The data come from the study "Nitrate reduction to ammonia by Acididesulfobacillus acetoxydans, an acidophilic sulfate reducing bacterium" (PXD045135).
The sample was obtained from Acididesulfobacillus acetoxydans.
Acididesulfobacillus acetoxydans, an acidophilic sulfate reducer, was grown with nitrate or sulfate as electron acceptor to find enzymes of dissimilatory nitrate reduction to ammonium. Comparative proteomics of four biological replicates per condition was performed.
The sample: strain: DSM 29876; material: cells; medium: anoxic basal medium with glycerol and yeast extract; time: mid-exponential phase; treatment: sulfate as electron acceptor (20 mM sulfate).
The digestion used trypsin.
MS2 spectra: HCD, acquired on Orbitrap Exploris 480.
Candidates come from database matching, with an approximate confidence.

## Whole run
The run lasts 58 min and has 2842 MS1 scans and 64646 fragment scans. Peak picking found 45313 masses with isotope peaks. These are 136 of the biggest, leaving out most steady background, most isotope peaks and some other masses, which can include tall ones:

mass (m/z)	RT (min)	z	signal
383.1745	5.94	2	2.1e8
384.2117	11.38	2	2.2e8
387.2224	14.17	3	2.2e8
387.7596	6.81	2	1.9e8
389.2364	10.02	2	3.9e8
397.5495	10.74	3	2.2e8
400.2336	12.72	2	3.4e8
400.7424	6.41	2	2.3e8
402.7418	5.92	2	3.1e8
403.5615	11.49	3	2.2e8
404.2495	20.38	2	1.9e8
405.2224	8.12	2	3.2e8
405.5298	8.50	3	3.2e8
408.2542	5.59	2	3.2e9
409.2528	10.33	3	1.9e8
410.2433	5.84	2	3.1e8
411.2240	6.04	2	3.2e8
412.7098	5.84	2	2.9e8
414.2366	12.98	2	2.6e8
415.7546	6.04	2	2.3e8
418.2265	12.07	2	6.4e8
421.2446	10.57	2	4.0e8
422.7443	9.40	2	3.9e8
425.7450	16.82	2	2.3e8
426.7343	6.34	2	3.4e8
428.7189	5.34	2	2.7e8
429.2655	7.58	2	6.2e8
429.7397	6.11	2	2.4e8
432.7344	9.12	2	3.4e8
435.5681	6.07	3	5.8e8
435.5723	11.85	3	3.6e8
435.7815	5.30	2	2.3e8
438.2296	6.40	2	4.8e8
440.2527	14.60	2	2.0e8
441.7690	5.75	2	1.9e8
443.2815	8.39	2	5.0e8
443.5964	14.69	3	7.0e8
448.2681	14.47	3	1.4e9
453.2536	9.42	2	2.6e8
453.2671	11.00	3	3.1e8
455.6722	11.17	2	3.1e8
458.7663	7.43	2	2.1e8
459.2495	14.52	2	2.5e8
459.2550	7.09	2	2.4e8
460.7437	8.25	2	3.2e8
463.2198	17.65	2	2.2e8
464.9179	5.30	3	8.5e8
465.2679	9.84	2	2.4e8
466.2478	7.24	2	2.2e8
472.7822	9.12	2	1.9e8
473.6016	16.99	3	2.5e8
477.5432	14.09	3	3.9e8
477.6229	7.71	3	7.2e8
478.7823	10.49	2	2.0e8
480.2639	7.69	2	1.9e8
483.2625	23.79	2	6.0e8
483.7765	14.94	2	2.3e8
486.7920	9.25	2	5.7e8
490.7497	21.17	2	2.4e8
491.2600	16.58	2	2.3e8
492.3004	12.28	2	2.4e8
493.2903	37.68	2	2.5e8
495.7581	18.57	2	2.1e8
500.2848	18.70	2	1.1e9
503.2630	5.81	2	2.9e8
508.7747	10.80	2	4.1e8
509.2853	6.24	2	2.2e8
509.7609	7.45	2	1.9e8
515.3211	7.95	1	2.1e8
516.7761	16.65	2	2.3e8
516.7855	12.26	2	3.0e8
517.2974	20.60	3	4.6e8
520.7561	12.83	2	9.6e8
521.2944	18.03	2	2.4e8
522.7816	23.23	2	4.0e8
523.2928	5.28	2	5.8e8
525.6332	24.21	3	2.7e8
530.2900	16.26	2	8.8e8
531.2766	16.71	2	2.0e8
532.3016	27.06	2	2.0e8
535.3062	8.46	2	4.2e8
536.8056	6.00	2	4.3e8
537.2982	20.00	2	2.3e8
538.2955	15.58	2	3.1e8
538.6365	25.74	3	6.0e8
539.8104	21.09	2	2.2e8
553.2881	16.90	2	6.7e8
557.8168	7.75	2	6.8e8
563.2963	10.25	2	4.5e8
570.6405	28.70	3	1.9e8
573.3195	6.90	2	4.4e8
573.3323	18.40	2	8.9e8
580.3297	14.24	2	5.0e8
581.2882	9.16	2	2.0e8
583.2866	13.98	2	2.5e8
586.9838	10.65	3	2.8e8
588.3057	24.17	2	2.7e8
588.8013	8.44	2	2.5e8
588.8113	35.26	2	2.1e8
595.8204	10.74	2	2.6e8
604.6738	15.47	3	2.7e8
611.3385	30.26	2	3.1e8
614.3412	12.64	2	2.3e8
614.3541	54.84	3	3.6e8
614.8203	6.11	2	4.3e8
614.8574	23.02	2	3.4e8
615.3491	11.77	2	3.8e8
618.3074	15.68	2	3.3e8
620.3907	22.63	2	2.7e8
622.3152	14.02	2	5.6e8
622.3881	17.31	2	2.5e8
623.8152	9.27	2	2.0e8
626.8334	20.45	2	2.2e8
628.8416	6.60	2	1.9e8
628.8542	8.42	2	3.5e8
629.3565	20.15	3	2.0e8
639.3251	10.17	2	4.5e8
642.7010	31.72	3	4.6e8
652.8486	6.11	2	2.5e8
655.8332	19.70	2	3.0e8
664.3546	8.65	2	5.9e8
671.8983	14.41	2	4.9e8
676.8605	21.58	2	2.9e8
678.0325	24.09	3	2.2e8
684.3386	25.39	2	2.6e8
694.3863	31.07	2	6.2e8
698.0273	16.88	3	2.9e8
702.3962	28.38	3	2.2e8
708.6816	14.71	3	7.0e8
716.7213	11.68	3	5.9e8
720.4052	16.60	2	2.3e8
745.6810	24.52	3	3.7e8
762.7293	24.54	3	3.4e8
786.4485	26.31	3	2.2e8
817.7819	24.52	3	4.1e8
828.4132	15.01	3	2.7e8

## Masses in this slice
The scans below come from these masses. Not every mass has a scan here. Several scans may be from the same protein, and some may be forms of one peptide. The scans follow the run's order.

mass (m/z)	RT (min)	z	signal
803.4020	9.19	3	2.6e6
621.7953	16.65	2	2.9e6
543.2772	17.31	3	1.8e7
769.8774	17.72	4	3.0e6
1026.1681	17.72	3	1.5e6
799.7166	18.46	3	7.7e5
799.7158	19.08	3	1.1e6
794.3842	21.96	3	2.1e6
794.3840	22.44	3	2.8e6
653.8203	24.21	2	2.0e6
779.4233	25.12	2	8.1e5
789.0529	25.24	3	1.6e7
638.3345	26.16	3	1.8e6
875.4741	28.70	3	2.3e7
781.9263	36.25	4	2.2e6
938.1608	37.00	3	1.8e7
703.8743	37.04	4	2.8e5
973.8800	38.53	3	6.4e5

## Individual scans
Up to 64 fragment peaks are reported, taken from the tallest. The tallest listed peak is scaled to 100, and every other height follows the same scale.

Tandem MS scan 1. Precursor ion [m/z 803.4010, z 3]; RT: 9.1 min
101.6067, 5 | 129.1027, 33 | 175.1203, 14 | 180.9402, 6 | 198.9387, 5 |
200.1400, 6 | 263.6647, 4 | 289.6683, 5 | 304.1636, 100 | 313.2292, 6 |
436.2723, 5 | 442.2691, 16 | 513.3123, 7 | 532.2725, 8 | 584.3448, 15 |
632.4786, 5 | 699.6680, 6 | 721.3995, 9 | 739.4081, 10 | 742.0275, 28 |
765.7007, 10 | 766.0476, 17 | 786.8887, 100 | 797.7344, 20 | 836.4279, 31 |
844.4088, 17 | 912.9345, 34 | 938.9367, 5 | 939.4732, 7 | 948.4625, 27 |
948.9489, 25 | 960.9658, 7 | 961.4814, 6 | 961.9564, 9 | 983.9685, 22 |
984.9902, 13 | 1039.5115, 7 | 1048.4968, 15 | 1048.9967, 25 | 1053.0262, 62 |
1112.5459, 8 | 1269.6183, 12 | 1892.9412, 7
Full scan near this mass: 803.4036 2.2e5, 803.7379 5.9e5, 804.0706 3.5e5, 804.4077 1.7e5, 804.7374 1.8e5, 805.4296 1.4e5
First choice: LAKEAAHDPQTVENTRDIDER
Confidence: near certain
Protein: Alcohol dehydrogenase (DEACI_1273, A0A8S0X475)
Peaks accounted for:
| m/z | ion |
|---|---|
| 175.1203 | y1 |
| 304.1636 | y2 |
| 532.2725 | y4 |
| 786.8887 | y13²⁺ |
| 844.4088 | y14²⁺ |
| 912.9345 | y15²⁺ |
| 948.4625 | y16²⁺ |
| 983.9685 | y17²⁺ |
| 1048.4968 | y18²⁺ |
| 1112.5459 | y19²⁺ |
| 742.0275 | y19³⁺ |
| 313.2292 | b3 |
| 442.2691 | b4 |
| 513.3123 | b5 |
| 584.3448 | b6 |
| 721.3995 | b7 |
| 836.4279 | b8 |
| 1053.0262 | b19²⁺ |
| 797.7344 | prec-NH3³⁺ |
| 200.1400 | int. AK |
| 1048.9967 | y18²⁺ 13C |

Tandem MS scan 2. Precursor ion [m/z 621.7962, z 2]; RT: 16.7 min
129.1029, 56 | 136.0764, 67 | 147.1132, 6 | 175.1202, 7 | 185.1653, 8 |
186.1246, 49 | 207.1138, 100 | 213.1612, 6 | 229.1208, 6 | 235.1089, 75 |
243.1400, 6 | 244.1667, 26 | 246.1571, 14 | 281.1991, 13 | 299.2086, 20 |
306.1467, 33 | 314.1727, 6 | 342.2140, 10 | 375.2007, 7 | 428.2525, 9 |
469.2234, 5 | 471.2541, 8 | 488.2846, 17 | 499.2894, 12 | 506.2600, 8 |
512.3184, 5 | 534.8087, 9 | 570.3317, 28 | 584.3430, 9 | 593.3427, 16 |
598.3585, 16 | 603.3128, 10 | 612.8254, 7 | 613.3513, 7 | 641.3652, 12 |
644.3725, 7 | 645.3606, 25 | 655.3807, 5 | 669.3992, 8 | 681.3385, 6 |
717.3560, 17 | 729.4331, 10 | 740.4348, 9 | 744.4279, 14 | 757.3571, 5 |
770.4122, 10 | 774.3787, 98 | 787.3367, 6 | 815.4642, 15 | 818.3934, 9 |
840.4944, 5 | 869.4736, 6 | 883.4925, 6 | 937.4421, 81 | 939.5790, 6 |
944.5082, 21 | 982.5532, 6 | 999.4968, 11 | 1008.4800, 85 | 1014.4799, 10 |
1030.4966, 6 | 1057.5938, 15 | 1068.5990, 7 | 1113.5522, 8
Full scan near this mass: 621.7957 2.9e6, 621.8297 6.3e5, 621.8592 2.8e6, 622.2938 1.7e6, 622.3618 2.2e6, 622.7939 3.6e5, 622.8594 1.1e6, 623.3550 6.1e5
First choice: AYAYGNDLEAR
Confidence: near certain
Protein: Alcohol dehydrogenase (DEACI_1273, A0A8S0X475)
Peaks accounted for:
| m/z | ion |
|---|---|
| 175.1202 | y1 |
| 246.1571 | y2 |
| 375.2007 | y3 |
| 488.2846 | y4 |
| 603.3128 | y5 |
| 717.3560 | y6 |
| 774.3787 | y7 |
| 937.4421 | y8 |
| 469.2234 | y8²⁺ |
| 1008.4800 | y9 |
| 235.1089 | b2 |
| 306.1467 | b3 |
| 471.2541 | y4-NH3 |
| 757.3571 | y7-NH3 |
| 207.1138 | a2 |
| 229.1208 | int. DL |
| 314.1727 | int. LEA |
| 136.0764 | immonium Y |
Probably co-isolated: GKIEAVGGKVEVG [z=2] - b2 186.1246, b3 299.2086, b4 428.2525, b5 499.2894, b6 598.3585, y7 645.3606, b7 655.3807, y8 744.4279, y9 815.4642, b9 840.4944, y10 944.5082, y11 1057.5938

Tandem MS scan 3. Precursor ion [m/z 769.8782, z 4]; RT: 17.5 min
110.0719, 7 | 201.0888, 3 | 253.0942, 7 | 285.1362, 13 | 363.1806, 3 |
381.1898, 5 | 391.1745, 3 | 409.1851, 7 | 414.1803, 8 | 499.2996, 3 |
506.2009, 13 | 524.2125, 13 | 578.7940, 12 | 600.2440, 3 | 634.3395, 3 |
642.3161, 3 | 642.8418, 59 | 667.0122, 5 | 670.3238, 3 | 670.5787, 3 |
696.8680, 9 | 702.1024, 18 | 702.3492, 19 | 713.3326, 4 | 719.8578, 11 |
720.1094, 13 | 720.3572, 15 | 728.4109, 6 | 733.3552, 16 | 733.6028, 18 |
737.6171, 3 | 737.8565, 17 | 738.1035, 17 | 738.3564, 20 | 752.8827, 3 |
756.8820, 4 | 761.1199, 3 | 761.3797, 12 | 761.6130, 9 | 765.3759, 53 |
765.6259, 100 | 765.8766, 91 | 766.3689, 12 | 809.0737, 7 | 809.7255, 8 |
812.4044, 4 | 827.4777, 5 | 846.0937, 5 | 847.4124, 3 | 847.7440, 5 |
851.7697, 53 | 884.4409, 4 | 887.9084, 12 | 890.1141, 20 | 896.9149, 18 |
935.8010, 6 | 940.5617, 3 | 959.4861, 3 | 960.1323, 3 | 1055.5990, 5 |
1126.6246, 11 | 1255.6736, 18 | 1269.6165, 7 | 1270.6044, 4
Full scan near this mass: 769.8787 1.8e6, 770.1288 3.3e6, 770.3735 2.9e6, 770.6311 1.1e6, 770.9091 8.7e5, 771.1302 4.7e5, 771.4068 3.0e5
First choice: EAAHDPQTVENTRDIDERGYEAIYRK
Confidence: very likely
Protein: Alcohol dehydrogenase (DEACI_1273, A0A8S0X475)
Peaks accounted for:
| m/z | ion |
|---|---|
| 642.8418 | y10²⁺ |
| 667.0122 | y16³⁺ |
| 851.7697 | y21³⁺ |
| 890.1141 | y22³⁺ |
| 935.8010 | y23³⁺ |
| 702.1024 | y23⁴⁺ |
| 959.4861 | y24³⁺ |
| 719.8578 | y24⁴⁺ |
| 737.6171 | y25⁴⁺ |
| 201.0888 | b2 |
| 409.1851 | b4 |
| 524.2125 | b5 |
| 896.9149 | b16²⁺ |
| 634.3395 | y10-NH3²⁺ |
| 391.1745 | b4-H2O |
| 506.2009 | b5-H2O |
| 887.9084 | b16-H2O²⁺ |
| 381.1898 | a4 |
| 765.3759 | prec-H2O⁴⁺ |
| 765.6259 | prec-NH3⁴⁺ |
| 253.0942 | int. HD |
| 110.0719 | immonium H |
| 702.3492 | y23⁴⁺ 13C |
| 720.1094 | y24⁴⁺ 13C |
| 720.3572 | y24⁴⁺ 13C2 |
| 765.8766 | prec-NH3⁴⁺ 13C |
Probably co-isolated: FHEADLVQTGPAVR [z=2] - b2 285.1362, b3 414.1803, y5 499.2996, b5 600.2440, b6 713.3326, y7 728.4109, b7 812.4044, y8 827.4777, y9 940.5617, y10 1055.5990, y11 1126.6246, y12 1255.6736

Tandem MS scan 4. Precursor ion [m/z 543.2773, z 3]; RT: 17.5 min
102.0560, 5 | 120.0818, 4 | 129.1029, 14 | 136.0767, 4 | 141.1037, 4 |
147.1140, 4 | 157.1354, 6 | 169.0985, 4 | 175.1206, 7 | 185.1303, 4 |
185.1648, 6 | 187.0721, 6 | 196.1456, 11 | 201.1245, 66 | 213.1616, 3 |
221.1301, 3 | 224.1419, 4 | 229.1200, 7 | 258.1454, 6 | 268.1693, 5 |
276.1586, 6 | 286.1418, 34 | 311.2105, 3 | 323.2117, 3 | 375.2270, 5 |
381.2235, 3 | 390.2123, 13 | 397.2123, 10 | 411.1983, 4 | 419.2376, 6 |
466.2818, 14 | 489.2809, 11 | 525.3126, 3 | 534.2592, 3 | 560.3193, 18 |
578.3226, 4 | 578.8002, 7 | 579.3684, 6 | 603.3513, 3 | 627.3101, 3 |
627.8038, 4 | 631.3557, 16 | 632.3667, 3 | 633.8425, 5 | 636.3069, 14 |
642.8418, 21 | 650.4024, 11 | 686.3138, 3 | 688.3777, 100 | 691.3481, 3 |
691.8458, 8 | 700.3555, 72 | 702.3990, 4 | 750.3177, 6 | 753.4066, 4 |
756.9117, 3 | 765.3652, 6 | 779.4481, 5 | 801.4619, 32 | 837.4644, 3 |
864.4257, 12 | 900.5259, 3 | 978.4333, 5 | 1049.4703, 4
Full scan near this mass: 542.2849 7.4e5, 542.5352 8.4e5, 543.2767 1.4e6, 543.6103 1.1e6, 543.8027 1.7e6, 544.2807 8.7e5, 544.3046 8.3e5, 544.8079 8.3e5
First choice: DIDERGYEAIYRK
Confidence: near certain
Protein: Alcohol dehydrogenase (DEACI_1273, A0A8S0X475)
Peaks accounted for:
| m/z | ion |
|---|---|
| 147.1140 | y1 |
| 466.2818 | y3 |
| 579.3684 | y4 |
| 650.4024 | y5 |
| 779.4481 | y6 |
| 578.3226 | y9²⁺ |
| 642.8418 | y10²⁺ |
| 700.3555 | y11²⁺ |
| 756.9117 | y12²⁺ |
| 229.1200 | b2 |
| 686.3138 | b6 |
| 978.4333 | b8 |
| 1049.4703 | b9 |
| 129.1029 | y1-H2O |
| 381.2235 | y6-H2O²⁺ |
| 633.8425 | y10-H2O²⁺ |
| 691.3481 | y11-H2O²⁺ |
| 691.8458 | y11-NH3²⁺ |
| 201.1245 | a2 |
| 102.0560 | immonium E |
| 136.0767 | immonium Y |

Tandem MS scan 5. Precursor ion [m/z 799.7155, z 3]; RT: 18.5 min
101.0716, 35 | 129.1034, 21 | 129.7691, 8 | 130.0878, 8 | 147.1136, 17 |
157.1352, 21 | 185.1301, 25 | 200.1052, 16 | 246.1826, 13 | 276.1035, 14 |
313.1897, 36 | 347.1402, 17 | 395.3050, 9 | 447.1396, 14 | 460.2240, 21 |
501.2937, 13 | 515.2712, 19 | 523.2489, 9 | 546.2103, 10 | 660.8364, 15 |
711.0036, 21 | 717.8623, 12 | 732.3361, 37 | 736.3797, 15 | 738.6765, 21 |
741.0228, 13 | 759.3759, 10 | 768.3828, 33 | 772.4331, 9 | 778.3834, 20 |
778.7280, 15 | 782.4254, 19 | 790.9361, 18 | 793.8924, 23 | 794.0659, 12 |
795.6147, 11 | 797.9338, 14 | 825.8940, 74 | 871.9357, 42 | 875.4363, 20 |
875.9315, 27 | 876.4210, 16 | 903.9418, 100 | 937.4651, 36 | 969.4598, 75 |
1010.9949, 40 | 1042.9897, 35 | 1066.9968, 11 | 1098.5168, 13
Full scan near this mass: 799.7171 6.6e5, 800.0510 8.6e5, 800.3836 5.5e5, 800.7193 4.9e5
First choice: IAQM[Oxidation]MGVDTNGM[Oxidation]DERGAALSAVK
Confidence: near certain
Protein: Alcohol dehydrogenase (DEACI_1273, A0A8S0X475)
Peaks accounted for:
| m/z | ion |
|---|---|
| 147.1136 | y1 |
| 246.1826 | y2 |
| 501.2937 | y10²⁺ |
| 660.8364 | y13²⁺ |
| 717.8623 | y14²⁺ |
| 768.3828 | y15²⁺ |
| 825.8940 | y16²⁺ |
| 875.4363 | y17²⁺ |
| 903.9418 | y18²⁺ |
| 969.4598 | y19²⁺ |
| 1042.9897 | y20²⁺ |
| 185.1301 | b2 |
| 313.1897 | b3 |
| 460.2240 | b4 |
| 129.1034 | y1-H2O |
| 130.0878 | y1-NH3 |
| 736.3797 | y15-CH4SO²⁺ |
| 759.3759 | y15-H2O²⁺ |
| 793.8924 | y16-CH4SO²⁺ |
| 937.4651 | y19-CH4SO²⁺ |
| 157.1352 | a2 |
| 778.3834 | prec-CH4SO³⁺ |
| 200.1052 | int. AQ |
| 276.1035 | int. QM[Oxidation] |
| 347.1402 | int. AQM[Oxidation] |
| 101.0716 | immonium Q |
| 875.9315 | y17²⁺ 13C |

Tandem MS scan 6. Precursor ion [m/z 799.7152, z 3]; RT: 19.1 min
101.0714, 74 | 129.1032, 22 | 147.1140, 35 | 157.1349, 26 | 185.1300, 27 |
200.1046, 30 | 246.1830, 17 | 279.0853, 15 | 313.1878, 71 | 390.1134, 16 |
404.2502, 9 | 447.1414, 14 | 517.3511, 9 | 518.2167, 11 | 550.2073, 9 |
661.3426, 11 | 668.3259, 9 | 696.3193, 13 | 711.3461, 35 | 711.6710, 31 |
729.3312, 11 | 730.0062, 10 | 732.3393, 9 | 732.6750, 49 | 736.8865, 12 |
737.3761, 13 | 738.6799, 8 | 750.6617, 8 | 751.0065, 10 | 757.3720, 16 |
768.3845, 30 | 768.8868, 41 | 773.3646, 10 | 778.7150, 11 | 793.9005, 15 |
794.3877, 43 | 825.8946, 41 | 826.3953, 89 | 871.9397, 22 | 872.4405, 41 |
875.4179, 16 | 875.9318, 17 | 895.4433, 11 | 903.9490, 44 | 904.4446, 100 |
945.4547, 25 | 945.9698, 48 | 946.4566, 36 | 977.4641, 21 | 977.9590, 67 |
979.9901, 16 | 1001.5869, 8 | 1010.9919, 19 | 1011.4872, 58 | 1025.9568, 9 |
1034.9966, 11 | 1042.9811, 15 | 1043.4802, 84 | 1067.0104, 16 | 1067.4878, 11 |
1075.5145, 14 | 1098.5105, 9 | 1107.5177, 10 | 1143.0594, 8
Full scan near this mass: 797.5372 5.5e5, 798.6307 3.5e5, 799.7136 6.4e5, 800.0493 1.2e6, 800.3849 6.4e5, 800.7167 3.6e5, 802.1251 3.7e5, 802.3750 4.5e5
Same precursor as scan 5. A modification may sit on another residue here, which would move the fragments between the two sites. Recurring here: scan 5's b3, y1, y2, y15²⁺, y16²⁺, y17²⁺, y18²⁺ and y20²⁺.
First choice: IAQMM[Oxidation]GVDTNGM[Oxidation]DERGAALSAVK
Confidence: very likely
Protein: Alcohol dehydrogenase (DEACI_1273, A0A8S0X475)
Peaks accounted for:
| m/z | ion |
|---|---|
| 147.1140 | y1 |
| 246.1830 | y2 |
| 404.2502 | y4 |
| 1001.5869 | y10 |
| 768.3845 | y15²⁺ |
| 825.8946 | y16²⁺ |
| 875.4179 | y17²⁺ |
| 903.9490 | y18²⁺ |
| 977.4641 | y19²⁺ |
| 1042.9811 | y20²⁺ |
| 185.1300 | b2 |
| 313.1878 | b3 |
| 129.1032 | y1-H2O |
| 793.9005 | y16-CH4SO²⁺ |
| 871.9397 | y18-CH4SO²⁺ |
| 895.4433 | y18-NH3²⁺ |
| 1098.5105 | y21-NH3²⁺ |
| 1067.4878 | b21-H2O²⁺ |
| 157.1349 | a2 |
| 200.1046 | int. GAA |
| 101.0714 | immonium Q |
| 768.8868 | y15²⁺ 13C |
| 872.4405 | y18-CH4SO²⁺ 13C |

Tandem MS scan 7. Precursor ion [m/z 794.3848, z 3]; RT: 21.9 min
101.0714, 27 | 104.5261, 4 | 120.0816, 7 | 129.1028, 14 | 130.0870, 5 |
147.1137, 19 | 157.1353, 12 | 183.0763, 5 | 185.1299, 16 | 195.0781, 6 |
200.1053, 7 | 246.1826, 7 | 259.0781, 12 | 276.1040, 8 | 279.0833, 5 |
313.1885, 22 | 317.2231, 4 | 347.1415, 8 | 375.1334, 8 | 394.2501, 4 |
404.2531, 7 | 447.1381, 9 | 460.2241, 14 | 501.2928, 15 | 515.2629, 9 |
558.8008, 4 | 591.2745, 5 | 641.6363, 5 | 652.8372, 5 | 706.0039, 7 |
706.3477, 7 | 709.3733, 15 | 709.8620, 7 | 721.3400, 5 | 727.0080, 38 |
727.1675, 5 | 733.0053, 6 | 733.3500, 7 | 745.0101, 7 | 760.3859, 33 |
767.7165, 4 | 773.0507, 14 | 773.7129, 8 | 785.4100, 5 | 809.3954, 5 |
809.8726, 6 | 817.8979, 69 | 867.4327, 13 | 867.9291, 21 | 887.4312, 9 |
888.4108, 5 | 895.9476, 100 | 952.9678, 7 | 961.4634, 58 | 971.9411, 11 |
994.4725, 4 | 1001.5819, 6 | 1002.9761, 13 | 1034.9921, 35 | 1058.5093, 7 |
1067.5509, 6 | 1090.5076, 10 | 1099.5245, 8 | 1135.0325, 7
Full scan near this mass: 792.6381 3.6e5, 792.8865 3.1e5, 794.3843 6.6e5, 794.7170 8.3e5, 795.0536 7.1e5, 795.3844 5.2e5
Compared with scan 6, the neutral mass is about 15.99 Da lighter. Recurring here: that scan's b2, b3, y1, y2, y4 and y10. Moved by the same mass, divided by the ion's charge: scan 6's y15²⁺ to 760.3859, y16²⁺ to 817.8979, y17²⁺ to 867.4327, y18²⁺ to 895.9476, y20²⁺ to 1034.9921.
First choice: IAQM[Oxidation]MGVDTNGMDERGAALSAVK
Confidence: near certain
Protein: Alcohol dehydrogenase (DEACI_1273, A0A8S0X475)
Peaks accounted for:
| m/z | ion |
|---|---|
| 147.1137 | y1 |
| 246.1826 | y2 |
| 317.2231 | y3 |
| 404.2531 | y4 |
| 1001.5819 | y10 |
| 501.2928 | y10²⁺ |
| 558.8008 | y11²⁺ |
| 652.8372 | y13²⁺ |
| 709.8620 | y14²⁺ |
| 760.3859 | y15²⁺ |
| 817.8979 | y16²⁺ |
| 867.4327 | y17²⁺ |
| 895.9476 | y18²⁺ |
| 961.4634 | y19²⁺ |
| 1034.9921 | y20²⁺ |
| 733.0053 | y21³⁺ |
| 185.1299 | b2 |
| 313.1885 | b3 |
| 460.2241 | b4 |
| 591.2745 | b5 |
| 129.1028 | y1-H2O |
| 130.0870 | y1-NH3 |
| 809.3954 | y16-NH3²⁺ |
| 887.4312 | y18-NH3²⁺ |
| 1090.5076 | y21-NH3²⁺ |
| 157.1353 | a2 |
| 773.0507 | prec-CH4SO³⁺ |
| 200.1053 | int. AQ |
| 276.1040 | int. QM[Oxidation] |
| 279.0833 | int. M[Oxidation]M |
| 347.1415 | int. AQM[Oxidation] |
| 101.0714 | immonium Q |
| 867.9291 | y17²⁺ 13C |

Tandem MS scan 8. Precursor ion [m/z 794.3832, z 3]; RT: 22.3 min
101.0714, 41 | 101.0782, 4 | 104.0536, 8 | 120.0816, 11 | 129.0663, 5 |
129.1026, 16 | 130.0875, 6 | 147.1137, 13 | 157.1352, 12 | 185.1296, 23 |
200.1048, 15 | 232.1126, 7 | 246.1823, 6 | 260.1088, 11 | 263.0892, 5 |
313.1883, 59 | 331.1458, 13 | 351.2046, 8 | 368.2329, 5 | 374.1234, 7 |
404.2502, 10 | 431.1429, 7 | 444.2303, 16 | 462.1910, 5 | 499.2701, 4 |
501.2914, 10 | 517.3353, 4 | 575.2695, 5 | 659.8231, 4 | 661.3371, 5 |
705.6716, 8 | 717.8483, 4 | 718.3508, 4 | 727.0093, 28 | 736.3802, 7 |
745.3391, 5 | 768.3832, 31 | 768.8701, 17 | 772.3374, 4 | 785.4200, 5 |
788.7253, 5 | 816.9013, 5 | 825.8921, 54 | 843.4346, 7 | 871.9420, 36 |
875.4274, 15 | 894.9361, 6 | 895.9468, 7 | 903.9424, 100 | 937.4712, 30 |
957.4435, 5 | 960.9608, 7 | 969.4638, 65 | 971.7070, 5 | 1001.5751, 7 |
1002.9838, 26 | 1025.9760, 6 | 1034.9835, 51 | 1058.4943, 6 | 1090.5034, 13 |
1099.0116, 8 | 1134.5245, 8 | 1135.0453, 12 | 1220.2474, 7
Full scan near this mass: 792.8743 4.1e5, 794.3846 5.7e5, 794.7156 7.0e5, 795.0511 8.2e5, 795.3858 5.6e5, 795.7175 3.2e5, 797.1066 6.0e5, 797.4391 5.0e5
The same precursor as scan 7 and at about the same time. A modification may sit on another residue here, which would move the fragments between the two sites. The peaks in common include scan 7's b2, b3, y1, y2, y4, y10, y10²⁺ and y20²⁺.
First choice: IAQMMGVDTNGM[Oxidation]DERGAALSAVK
Confidence: near certain
Protein: Alcohol dehydrogenase (DEACI_1273, A0A8S0X475)
Peaks accounted for:
| m/z | ion |
|---|---|
| 147.1137 | y1 |
| 246.1823 | y2 |
| 404.2502 | y4 |
| 517.3353 | y5 |
| 1001.5751 | y10 |
| 501.2914 | y10²⁺ |
| 717.8483 | y14²⁺ |
| 768.3832 | y15²⁺ |
| 825.8921 | y16²⁺ |
| 875.4274 | y17²⁺ |
| 903.9424 | y18²⁺ |
| 969.4638 | y19²⁺ |
| 1034.9835 | y20²⁺ |
| 1099.0116 | y21²⁺ |
| 1134.5245 | y22²⁺ |
| 185.1296 | b2 |
| 313.1883 | b3 |
| 444.2303 | b4 |
| 575.2695 | b5 |
| 129.1026 | y1-H2O |
| 130.0875 | y1-NH3 |
| 736.3802 | y15-CH4SO²⁺ |
| 816.9013 | y16-H2O²⁺ |
| 843.4346 | y17-CH4SO²⁺ |
| 871.9420 | y18-CH4SO²⁺ |
| 894.9361 | y18-H2O²⁺ |
| 960.9608 | y19-NH3²⁺ |
| 1002.9838 | y20-CH4SO²⁺ |
| 1025.9760 | y20-H2O²⁺ |
| 1090.5034 | y21-NH3²⁺ |
| 157.1352 | a2 |
| 129.0663 | int. GA |
| 200.1048 | int. AQ |
| 232.1126 | int. QM-CO |
| 260.1088 | int. QM |
| 263.0892 | int. MM |
| 331.1458 | int. AQM |
| 101.0714 | immonium Q |
| 104.0536 | immonium M |
| 718.3508 | y14²⁺ 13C |

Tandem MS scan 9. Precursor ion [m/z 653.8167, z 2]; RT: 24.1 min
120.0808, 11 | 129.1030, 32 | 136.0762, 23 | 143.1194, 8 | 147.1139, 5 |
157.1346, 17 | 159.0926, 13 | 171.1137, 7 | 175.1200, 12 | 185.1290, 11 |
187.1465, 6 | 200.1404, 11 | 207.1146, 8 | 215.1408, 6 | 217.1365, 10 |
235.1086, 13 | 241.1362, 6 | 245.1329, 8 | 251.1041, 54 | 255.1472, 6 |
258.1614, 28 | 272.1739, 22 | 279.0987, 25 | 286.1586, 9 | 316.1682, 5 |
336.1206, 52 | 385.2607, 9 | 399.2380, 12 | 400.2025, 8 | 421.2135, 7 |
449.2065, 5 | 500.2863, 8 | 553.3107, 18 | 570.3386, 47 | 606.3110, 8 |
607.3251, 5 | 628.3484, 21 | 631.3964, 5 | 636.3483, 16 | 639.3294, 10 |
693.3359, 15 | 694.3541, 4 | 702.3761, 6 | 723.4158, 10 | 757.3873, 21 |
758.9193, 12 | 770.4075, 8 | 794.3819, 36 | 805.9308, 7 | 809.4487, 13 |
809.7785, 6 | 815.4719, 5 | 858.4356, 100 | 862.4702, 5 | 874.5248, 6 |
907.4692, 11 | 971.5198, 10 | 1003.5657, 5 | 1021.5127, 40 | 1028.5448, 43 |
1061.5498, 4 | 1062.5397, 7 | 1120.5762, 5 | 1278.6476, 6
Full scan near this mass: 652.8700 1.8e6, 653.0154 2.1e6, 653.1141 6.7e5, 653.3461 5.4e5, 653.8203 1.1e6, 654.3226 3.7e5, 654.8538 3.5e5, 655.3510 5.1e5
First choice: DYGITEQDIPR
Confidence: very likely
Protein: Alcohol dehydrogenase (DEACI_1273, A0A8S0X475)
Peaks accounted for:
| m/z | ion |
|---|---|
| 175.1200 | y1 |
| 272.1739 | y2 |
| 385.2607 | y3 |
| 500.2863 | y4 |
| 628.3484 | y5 |
| 757.3873 | y6 |
| 858.4356 | y7 |
| 971.5198 | y8 |
| 1028.5448 | y9 |
| 279.0987 | b2 |
| 336.1206 | b3 |
| 449.2065 | b4 |
| 255.1472 | y2-NH3 |
| 421.2135 | y7-NH3²⁺ |
| 251.1041 | a2 |
| 143.1194 | int. GI-CO |
| 171.1137 | int. GI |
| 187.1465 | int. IT-CO |
| 215.1408 | int. IT |
| 136.0762 | immonium Y |

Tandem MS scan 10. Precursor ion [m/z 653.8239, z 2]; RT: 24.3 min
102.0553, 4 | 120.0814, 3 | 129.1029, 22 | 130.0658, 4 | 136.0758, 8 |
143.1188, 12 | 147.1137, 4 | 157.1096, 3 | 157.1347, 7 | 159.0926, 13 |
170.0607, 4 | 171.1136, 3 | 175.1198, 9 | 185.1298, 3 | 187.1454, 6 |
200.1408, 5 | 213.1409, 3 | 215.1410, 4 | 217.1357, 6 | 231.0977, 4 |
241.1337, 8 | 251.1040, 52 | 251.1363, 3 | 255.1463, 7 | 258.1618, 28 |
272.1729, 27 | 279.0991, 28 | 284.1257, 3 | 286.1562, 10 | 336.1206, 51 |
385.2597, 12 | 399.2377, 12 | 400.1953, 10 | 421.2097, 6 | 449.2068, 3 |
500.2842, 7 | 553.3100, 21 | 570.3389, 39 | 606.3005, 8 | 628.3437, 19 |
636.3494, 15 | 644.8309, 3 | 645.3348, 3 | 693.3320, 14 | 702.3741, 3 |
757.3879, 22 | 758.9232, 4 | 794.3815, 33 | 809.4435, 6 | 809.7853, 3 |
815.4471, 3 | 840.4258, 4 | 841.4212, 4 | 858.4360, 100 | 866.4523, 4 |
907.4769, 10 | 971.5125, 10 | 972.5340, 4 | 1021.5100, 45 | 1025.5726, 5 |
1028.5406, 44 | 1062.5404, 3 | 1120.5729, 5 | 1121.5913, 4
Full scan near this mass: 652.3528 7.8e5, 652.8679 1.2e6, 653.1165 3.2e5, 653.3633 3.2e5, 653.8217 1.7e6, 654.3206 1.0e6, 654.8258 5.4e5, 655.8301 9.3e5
The same precursor as scan 9 and at about the same time. Shared peaks include scan 9's y2, y3, y4, y5, y6, y7, y8 and y9.
First choice: DYGITEQDIPR
Confidence: near certain
Protein: Alcohol dehydrogenase (DEACI_1273, A0A8S0X475)
Peaks accounted for:
| m/z | ion |
|---|---|
| 175.1198 | y1 |
| 272.1729 | y2 |
| 385.2597 | y3 |
| 500.2842 | y4 |
| 628.3437 | y5 |
| 757.3879 | y6 |
| 858.4360 | y7 |
| 971.5125 | y8 |
| 1028.5406 | y9 |
| 279.0991 | b2 |
| 336.1206 | b3 |
| 449.2068 | b4 |
| 157.1096 | y1-H2O |
| 255.1463 | y2-NH3 |
| 840.4258 | y7-H2O |
| 421.2097 | y7-NH3²⁺ |
| 251.1040 | a2 |
| 143.1188 | int. GI-CO |
| 171.1136 | int. GI |
| 187.1454 | int. IT-CO |
| 215.1410 | int. IT |
| 231.0977 | int. TE |
| 102.0553 | immonium E |
| 136.0758 | immonium Y |

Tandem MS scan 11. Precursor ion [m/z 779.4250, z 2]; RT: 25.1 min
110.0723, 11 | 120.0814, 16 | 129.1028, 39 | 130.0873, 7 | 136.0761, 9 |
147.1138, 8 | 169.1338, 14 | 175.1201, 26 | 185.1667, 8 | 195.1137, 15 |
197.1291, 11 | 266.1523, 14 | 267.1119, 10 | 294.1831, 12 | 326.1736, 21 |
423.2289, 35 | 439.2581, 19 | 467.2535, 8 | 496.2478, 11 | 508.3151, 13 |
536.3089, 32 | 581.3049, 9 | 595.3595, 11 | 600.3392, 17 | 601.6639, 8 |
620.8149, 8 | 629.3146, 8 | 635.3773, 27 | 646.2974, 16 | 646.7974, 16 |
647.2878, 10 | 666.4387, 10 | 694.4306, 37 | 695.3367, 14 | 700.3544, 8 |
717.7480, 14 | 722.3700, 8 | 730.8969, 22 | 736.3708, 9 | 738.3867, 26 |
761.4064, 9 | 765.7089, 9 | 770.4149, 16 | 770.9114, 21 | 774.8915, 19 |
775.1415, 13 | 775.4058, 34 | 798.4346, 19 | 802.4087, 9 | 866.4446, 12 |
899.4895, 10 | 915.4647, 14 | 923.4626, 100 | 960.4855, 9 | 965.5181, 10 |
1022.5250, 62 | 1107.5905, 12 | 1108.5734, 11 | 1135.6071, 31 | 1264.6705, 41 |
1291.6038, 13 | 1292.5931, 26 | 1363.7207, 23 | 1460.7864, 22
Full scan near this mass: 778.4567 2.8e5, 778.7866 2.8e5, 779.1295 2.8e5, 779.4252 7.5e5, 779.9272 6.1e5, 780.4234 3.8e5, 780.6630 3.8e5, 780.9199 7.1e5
First choice: PPVELVGQGTEIYR
Confidence: near certain
Protein: Alcohol dehydrogenase (DEACI_1273, A0A8S0X475)
Peaks accounted for:
| m/z | ion |
|---|---|
| 175.1201 | y1 |
| 738.3867 | y6 |
| 866.4446 | y7 |
| 923.4626 | y8 |
| 1022.5250 | y9 |
| 1135.6071 | y10 |
| 1264.6705 | y11 |
| 1363.7207 | y12 |
| 1460.7864 | y13 |
| 730.8969 | y13²⁺ |
| 195.1137 | b2 |
| 294.1831 | b3 |
| 423.2289 | b4 |
| 536.3089 | b5 |
| 635.3773 | b6 |
| 1107.5905 | b11 |
| 722.3700 | y13-NH3²⁺ |
| 508.3151 | a5 |
| 770.4149 | prec-H2O²⁺ |
| 770.9114 | prec-NH3²⁺ |
| 169.1338 | int. PV-CO |
| 197.1291 | int. PV |
| 326.1736 | int. PVE |
| 439.2581 | int. PVEL |
| 136.0761 | immonium Y |

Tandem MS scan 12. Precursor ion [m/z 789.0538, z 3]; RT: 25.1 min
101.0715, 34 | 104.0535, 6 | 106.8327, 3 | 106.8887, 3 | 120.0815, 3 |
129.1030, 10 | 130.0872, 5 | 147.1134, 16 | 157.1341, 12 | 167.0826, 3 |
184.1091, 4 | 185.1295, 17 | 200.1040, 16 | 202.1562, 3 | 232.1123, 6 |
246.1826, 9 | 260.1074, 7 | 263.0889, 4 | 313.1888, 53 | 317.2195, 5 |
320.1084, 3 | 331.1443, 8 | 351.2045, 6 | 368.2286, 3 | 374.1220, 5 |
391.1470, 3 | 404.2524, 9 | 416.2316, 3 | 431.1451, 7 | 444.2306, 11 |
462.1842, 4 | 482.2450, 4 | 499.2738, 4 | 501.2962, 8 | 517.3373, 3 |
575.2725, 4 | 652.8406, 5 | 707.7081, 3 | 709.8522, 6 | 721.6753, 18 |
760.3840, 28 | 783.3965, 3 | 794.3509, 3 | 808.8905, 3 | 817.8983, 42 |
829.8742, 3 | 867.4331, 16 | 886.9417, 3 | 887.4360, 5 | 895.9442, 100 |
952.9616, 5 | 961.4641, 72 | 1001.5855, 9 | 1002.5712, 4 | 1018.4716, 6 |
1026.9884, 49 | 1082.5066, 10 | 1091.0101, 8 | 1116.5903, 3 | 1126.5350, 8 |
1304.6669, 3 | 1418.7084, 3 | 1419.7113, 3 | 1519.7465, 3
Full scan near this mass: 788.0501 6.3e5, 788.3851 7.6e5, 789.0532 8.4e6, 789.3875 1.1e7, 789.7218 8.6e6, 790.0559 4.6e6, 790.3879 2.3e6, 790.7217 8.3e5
Relative to scan 8, this peptide measures about 15.99 Da lighter. Shared peaks include that scan's b4, b5, y1, y2, y4, y5, y10 and y10²⁺. Moved by the same mass, divided by the ion's charge: scan 8's y14²⁺ to 709.8522, y15²⁺ to 760.3840, y16²⁺ to 817.8983, y17²⁺ to 867.4331, y18²⁺ to 895.9442.
First choice: IAQMMGVDTNGMDERGAALSAVK
Confidence: near certain
Protein: Alcohol dehydrogenase (DEACI_1273, A0A8S0X475)
Peaks accounted for:
| m/z | ion |
|---|---|
| 147.1134 | y1 |
| 246.1826 | y2 |
| 317.2195 | y3 |
| 404.2524 | y4 |
| 517.3373 | y5 |
| 1001.5855 | y10 |
| 501.2962 | y10²⁺ |
| 1304.6669 | y13 |
| 652.8406 | y13²⁺ |
| 1418.7084 | y14 |
| 709.8522 | y14²⁺ |
| 1519.7465 | y15 |
| 760.3840 | y15²⁺ |
| 817.8983 | y16²⁺ |
| 867.4331 | y17²⁺ |
| 895.9442 | y18²⁺ |
| 961.4641 | y19²⁺ |
| 1026.9884 | y20²⁺ |
| 1091.0101 | y21²⁺ |
| 1126.5350 | y22²⁺ |
| 185.1295 | b2 |
| 313.1888 | b3 |
| 444.2306 | b4 |
| 575.2725 | b5 |
| 129.1030 | y1-H2O |
| 130.0872 | y1-NH3 |
| 808.8905 | y16-H2O²⁺ |
| 886.9417 | y18-H2O²⁺ |
| 887.4360 | y18-NH3²⁺ |
| 1018.4716 | y20-NH3²⁺ |
| 1082.5066 | y21-NH3²⁺ |
| 157.1341 | a2 |
| 416.2316 | a4 |
| 200.1040 | int. AQ |
| 232.1123 | int. QM-CO |
| 260.1074 | int. QM |
| 263.0889 | int. MM |
| 331.1443 | int. AQM |
| 391.1470 | int. QMM |
| 462.1842 | int. AQMM |
| 101.0715 | immonium Q |
| 104.0535 | immonium M |
| 1419.7113 | y14 13C |

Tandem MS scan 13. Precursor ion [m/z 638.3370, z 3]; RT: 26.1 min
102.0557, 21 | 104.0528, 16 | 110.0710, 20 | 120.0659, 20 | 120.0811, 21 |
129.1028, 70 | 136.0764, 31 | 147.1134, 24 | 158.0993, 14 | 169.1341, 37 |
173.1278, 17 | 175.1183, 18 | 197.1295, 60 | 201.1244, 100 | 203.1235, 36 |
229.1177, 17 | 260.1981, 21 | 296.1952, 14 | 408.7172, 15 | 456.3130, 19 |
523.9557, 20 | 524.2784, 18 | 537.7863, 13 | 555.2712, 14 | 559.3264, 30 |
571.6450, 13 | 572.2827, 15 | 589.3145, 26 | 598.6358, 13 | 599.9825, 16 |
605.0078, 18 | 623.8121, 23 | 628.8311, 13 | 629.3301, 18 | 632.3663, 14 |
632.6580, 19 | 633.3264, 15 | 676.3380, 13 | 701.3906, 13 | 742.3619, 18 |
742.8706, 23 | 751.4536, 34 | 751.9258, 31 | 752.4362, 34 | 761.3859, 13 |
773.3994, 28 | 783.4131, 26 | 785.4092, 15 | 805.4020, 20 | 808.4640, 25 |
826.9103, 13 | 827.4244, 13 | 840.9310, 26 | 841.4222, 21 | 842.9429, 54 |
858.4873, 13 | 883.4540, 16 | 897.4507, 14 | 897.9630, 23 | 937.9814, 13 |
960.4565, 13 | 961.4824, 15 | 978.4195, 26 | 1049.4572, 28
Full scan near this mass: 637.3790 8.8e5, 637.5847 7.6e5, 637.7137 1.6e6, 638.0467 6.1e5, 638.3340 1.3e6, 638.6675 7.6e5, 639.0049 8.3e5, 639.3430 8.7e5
Compared with scan 4, the neutral mass is about 285.18 Da heavier. The peaks in common include that scan's b2, b8 and b9. Shifted by that mass, divided by the ion's charge: that scan's y3 to 751.4536 (y6 here), y11²⁺ to 842.9429 (y14²⁺ here).
First choice: DIDERGYEAIYRKALT
Confidence: near certain
Protein: Alcohol dehydrogenase (DEACI_1273, A0A8S0X475)
Peaks accounted for:
| m/z | ion |
|---|---|
| 120.0659 | y1 |
| 751.4536 | y6 |
| 785.4092 | y13²⁺ |
| 523.9557 | y13³⁺ |
| 842.9429 | y14²⁺ |
| 229.1177 | b2 |
| 978.4195 | b8 |
| 1049.4572 | b9 |
| 805.4020 | b13²⁺ |
| 840.9310 | b14²⁺ |
| 897.4507 | b15²⁺ |
| 102.0557 | y1-H2O |
| 201.1244 | a2 |
| 632.6580 | prec-NH3³⁺ |
| 136.0764 | immonium Y |

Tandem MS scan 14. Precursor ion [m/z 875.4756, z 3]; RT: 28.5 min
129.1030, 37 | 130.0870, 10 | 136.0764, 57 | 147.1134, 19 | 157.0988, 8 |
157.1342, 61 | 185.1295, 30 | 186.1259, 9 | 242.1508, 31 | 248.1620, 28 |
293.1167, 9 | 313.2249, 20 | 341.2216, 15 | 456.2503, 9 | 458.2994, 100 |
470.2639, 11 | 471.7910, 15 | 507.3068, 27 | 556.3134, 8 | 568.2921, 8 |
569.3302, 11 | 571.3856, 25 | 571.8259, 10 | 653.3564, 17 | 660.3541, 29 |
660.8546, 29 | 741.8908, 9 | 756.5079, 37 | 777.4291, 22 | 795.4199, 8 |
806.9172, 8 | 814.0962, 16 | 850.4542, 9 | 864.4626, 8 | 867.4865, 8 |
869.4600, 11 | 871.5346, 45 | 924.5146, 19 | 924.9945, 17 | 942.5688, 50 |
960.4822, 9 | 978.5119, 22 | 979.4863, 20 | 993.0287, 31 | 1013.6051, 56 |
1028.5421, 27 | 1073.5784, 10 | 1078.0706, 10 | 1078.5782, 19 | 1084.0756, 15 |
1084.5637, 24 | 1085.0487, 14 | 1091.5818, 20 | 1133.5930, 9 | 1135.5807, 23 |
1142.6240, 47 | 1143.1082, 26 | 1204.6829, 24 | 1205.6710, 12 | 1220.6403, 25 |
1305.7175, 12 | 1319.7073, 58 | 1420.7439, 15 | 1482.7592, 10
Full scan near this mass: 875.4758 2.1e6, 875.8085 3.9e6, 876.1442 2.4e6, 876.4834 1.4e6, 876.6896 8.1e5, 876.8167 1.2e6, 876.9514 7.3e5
First choice: AIGVEVAHGGSILDYEAADGKLPLTK
Confidence: near certain
Protein: Alcohol dehydrogenase (DEACI_1273, A0A8S0X475)
Peaks accounted for:
| m/z | ion |
|---|---|
| 147.1134 | y1 |
| 248.1620 | y2 |
| 458.2994 | y4 |
| 571.3856 | y5 |
| 756.5079 | y7 |
| 871.5346 | y8 |
| 942.5688 | y9 |
| 471.7910 | y9²⁺ |
| 1013.6051 | y10 |
| 507.3068 | y10²⁺ |
| 1142.6240 | y11 |
| 571.8259 | y11²⁺ |
| 1305.7175 | y12 |
| 653.3564 | y12²⁺ |
| 1420.7439 | y13 |
| 867.4865 | y16²⁺ |
| 924.5146 | y18²⁺ |
| 993.0287 | y19²⁺ |
| 1028.5421 | y20²⁺ |
| 1078.0706 | y21²⁺ |
| 1220.6403 | y24²⁺ |
| 814.0962 | y24³⁺ |
| 185.1295 | b2 |
| 242.1508 | b3 |
| 341.2216 | b4 |
| 470.2639 | b5 |
| 569.3302 | b6 |
| 777.4291 | b8 |
| 978.5119 | b11 |
| 1091.5818 | b12 |
| 1204.6829 | b13 |
| 1319.7073 | b14 |
| 660.3541 | b14²⁺ |
| 1482.7592 | b15 |
| 741.8908 | b15²⁺ |
| 1084.0756 | b22²⁺ |
| 129.1030 | y1-H2O |
| 130.0870 | y1-NH3 |
| 1133.5930 | y22-H2O²⁺ |
| 960.4822 | b11-H2O |
| 1073.5784 | b12-H2O |
| 157.1342 | a2 |
| 313.2249 | a4 |
| 869.4600 | prec-H2O³⁺ |
| 157.0988 | int. GV |
| 186.1259 | int. GK |
| 293.1167 | int. YE |
| 136.0764 | immonium Y |
| 660.8546 | b14²⁺ 13C |
| 1078.5782 | y21²⁺ 13C |

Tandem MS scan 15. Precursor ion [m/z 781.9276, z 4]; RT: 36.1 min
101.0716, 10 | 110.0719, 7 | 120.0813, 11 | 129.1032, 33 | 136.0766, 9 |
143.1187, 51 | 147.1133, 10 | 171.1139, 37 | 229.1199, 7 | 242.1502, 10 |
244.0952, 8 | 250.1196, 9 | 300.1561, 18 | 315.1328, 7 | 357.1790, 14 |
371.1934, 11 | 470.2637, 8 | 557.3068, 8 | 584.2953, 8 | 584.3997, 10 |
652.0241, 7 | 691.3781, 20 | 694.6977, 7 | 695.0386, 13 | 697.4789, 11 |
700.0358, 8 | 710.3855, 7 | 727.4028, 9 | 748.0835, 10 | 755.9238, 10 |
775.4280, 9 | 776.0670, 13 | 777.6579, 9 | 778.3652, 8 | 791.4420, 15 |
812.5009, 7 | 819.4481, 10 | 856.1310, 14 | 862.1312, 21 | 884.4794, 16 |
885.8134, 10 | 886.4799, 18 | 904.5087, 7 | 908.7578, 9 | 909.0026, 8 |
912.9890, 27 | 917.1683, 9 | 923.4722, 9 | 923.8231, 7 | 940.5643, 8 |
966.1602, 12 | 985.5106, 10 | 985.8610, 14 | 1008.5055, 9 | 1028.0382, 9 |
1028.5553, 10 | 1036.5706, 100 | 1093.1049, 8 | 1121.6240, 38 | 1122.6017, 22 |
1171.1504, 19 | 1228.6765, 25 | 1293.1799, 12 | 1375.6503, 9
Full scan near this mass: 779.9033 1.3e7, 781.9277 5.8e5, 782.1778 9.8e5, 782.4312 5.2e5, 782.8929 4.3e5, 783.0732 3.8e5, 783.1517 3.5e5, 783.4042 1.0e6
First choice: AVADLAQDVGIPSLRDYGITEQDIPRLAK
Confidence: near certain
Protein: Alcohol dehydrogenase (DEACI_1273, A0A8S0X475)
Peaks accounted for:
| m/z | ion |
|---|---|
| 147.1133 | y1 |
| 584.3997 | y5 |
| 697.4789 | y6 |
| 812.5009 | y7 |
| 940.5643 | y8 |
| 1036.5706 | y18²⁺ |
| 691.3781 | y18³⁺ |
| 1093.1049 | y19²⁺ |
| 1121.6240 | y20²⁺ |
| 748.0835 | y20³⁺ |
| 1171.1504 | y21²⁺ |
| 1228.6765 | y22²⁺ |
| 819.4481 | y22³⁺ |
| 862.1312 | y23³⁺ |
| 885.8134 | y24³⁺ |
| 985.5106 | y27³⁺ |
| 171.1139 | b2 |
| 242.1502 | b3 |
| 357.1790 | b4 |
| 470.2637 | b5 |
| 1028.5553 | b20²⁺ |
| 129.1032 | y1-H2O |
| 1028.0382 | y18-NH3²⁺ |
| 143.1187 | a2 |
| 777.6579 | prec-NH3⁴⁺ |
| 229.1199 | int. DL |
| 244.0952 | int. QD |
| 300.1561 | int. ADL |
| 315.1328 | int. AQD |
| 371.1934 | int. ADLA |
| 101.0716 | immonium Q |
| 136.0766 | immonium Y |

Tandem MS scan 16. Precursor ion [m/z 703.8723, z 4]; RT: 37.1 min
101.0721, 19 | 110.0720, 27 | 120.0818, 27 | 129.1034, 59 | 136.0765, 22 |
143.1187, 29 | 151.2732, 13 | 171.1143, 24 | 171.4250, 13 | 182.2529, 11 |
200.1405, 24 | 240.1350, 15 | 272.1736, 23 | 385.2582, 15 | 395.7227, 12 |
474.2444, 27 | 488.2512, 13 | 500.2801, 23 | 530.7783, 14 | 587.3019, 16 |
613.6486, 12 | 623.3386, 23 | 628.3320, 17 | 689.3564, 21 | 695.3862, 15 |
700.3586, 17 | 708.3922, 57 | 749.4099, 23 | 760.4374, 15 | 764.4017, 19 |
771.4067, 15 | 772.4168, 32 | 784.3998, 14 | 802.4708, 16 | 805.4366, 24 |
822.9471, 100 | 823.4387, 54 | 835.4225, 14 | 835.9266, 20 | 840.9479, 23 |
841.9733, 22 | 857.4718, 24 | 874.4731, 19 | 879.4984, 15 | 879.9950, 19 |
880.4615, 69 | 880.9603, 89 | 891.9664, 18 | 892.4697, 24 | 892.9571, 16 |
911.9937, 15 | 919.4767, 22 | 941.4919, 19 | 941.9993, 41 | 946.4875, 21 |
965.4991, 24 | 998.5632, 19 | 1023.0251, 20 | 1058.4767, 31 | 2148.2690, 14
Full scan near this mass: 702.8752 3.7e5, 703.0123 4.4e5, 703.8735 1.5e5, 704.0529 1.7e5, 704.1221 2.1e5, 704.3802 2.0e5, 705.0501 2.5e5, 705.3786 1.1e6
Compared with scan 15, the neutral mass is about 312.22 Da lighter. Shared peaks include that scan's b2. Moved by the same mass, divided by the ion's charge: scan 15's y5 to 272.1736 (y2 here), y6 to 385.2582 (y3 here), y7 to 500.2801 (y4 here), y8 to 628.3320 (y5 here), y18²⁺ to 880.4615 (y15²⁺ here).
First choice: AVADLAQDVGIPSLRDYGITEQDIPR
Confidence: very likely
Protein: Alcohol dehydrogenase (DEACI_1273, A0A8S0X475)
Peaks accounted for:
| m/z | ion |
|---|---|
| 272.1736 | y2 |
| 385.2582 | y3 |
| 500.2801 | y4 |
| 628.3320 | y5 |
| 488.2512 | y12³⁺ |
| 880.4615 | y15²⁺ |
| 587.3019 | y15³⁺ |
| 965.4991 | y17²⁺ |
| 171.1143 | b2 |
| 892.9571 | b17²⁺ |
| 143.1187 | a2 |
| 101.0721 | immonium Q |
| 136.0765 | immonium Y |
| 880.9603 | y15²⁺ 13C |

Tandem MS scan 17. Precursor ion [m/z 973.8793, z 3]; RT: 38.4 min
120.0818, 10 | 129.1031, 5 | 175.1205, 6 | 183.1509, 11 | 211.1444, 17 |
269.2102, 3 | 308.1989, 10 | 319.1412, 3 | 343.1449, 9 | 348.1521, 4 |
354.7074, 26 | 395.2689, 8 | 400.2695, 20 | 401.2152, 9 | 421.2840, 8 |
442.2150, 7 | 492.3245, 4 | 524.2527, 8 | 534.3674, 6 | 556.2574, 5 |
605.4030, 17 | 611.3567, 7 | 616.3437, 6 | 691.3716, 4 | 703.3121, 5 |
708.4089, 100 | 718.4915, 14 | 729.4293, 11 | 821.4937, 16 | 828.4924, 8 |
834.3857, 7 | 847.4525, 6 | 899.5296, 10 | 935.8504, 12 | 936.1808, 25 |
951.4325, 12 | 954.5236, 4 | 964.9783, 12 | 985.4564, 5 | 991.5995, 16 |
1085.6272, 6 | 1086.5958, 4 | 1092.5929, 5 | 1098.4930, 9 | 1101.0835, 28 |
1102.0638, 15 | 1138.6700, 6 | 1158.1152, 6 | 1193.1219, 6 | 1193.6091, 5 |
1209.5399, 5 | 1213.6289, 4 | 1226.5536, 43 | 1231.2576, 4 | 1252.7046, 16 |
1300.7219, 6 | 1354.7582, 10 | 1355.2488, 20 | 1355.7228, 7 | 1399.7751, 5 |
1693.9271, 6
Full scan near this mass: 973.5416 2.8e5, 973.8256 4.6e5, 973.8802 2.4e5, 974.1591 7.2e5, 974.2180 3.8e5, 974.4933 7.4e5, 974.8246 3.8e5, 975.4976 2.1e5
First choice: IPPLIAIPTTAGTGSEVSQWAVITDPKR as its M+1 isotope
Confidence: near certain
Protein: Alcohol dehydrogenase (DEACI_1273, A0A8S0X475)
Peaks accounted for:
| m/z | ion |
|---|---|
| 175.1205 | y1 |
| 400.2695 | y3 |
| 616.3437 | y5 |
| 729.4293 | y6 |
| 828.4924 | y7 |
| 899.5296 | y8 |
| 1085.6272 | y9 |
| 1300.7219 | y11 |
| 1399.7751 | y12 |
| 1101.0835 | y21²⁺ |
| 1193.1219 | y23²⁺ |
| 1354.7582 | y26²⁺ |
| 935.8504 | y27³⁺ |
| 211.1444 | b2 |
| 308.1989 | b3 |
| 421.2840 | b4 |
| 534.3674 | b5 |
| 605.4030 | b6 |
| 718.4915 | b7 |
| 691.3716 | y12-H2O²⁺ |
| 183.1509 | a2 |
| 395.2689 | int. PLIA |
| 492.3245 | int. PPLIA |
| 936.1808 | y27³⁺ 13C |
| 1355.2488 | y26²⁺ 13C |

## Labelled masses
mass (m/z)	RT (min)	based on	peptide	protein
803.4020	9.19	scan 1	LAKEAAHDPQTVENTRDIDER	Alcohol dehydrogenase (A0A8S0X475)
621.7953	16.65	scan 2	AYAYGNDLEAR	Alcohol dehydrogenase (A0A8S0X475)
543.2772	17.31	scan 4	DIDERGYEAIYRK	Alcohol dehydrogenase (A0A8S0X475)
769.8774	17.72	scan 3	EAAHDPQTVENTRDIDERGYEAIYRK	Alcohol dehydrogenase (A0A8S0X475)
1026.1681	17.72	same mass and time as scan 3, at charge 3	EAAHDPQTVENTRDIDERGYEAIYRK	Alcohol dehydrogenase (A0A8S0X475)
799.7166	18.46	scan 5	IAQM[Oxidation]MGVDTNGM[Oxidation]DERGAALSAVK	Alcohol dehydrogenase (A0A8S0X475)
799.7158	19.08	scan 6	IAQMM[Oxidation]GVDTNGM[Oxidation]DERGAALSAVK	Alcohol dehydrogenase (A0A8S0X475)
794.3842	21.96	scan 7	IAQM[Oxidation]MGVDTNGMDERGAALSAVK	Alcohol dehydrogenase (A0A8S0X475)
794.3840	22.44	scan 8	IAQMMGVDTNGM[Oxidation]DERGAALSAVK	Alcohol dehydrogenase (A0A8S0X475)
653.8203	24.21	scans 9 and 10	DYGITEQDIPR	Alcohol dehydrogenase (A0A8S0X475)
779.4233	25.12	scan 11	PPVELVGQGTEIYR	Alcohol dehydrogenase (A0A8S0X475)
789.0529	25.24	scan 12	IAQMMGVDTNGMDERGAALSAVK	Alcohol dehydrogenase (A0A8S0X475)
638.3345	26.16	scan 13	DIDERGYEAIYRKALT	Alcohol dehydrogenase (A0A8S0X475)
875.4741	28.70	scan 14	AIGVEVAHGGSILDYEAADGKLPLTK	Alcohol dehydrogenase (A0A8S0X475)
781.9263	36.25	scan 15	AVADLAQDVGIPSLRDYGITEQDIPRLAK	Alcohol dehydrogenase (A0A8S0X475)
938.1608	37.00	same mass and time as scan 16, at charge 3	AVADLAQDVGIPSLRDYGITEQDIPR	Alcohol dehydrogenase (A0A8S0X475)
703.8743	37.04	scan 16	AVADLAQDVGIPSLRDYGITEQDIPR	Alcohol dehydrogenase (A0A8S0X475)
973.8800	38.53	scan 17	IPPLIAIPTTAGTGSEVSQWAVITDPKR as its M+1 isotope	Alcohol dehydrogenase (A0A8S0X475)

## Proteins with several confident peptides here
- Scans 1, 2, 3, 4, 5, 6, 7, 8, 9, 10, 11, 12, 13, 14, 15, 16 and 17: 12 peptides of Alcohol dehydrogenase (DEACI_1273, A0A8S0X475). These scans cover residues 78-91, 112-137, 139-166, 239-249 and 312-392 of its 392 residues.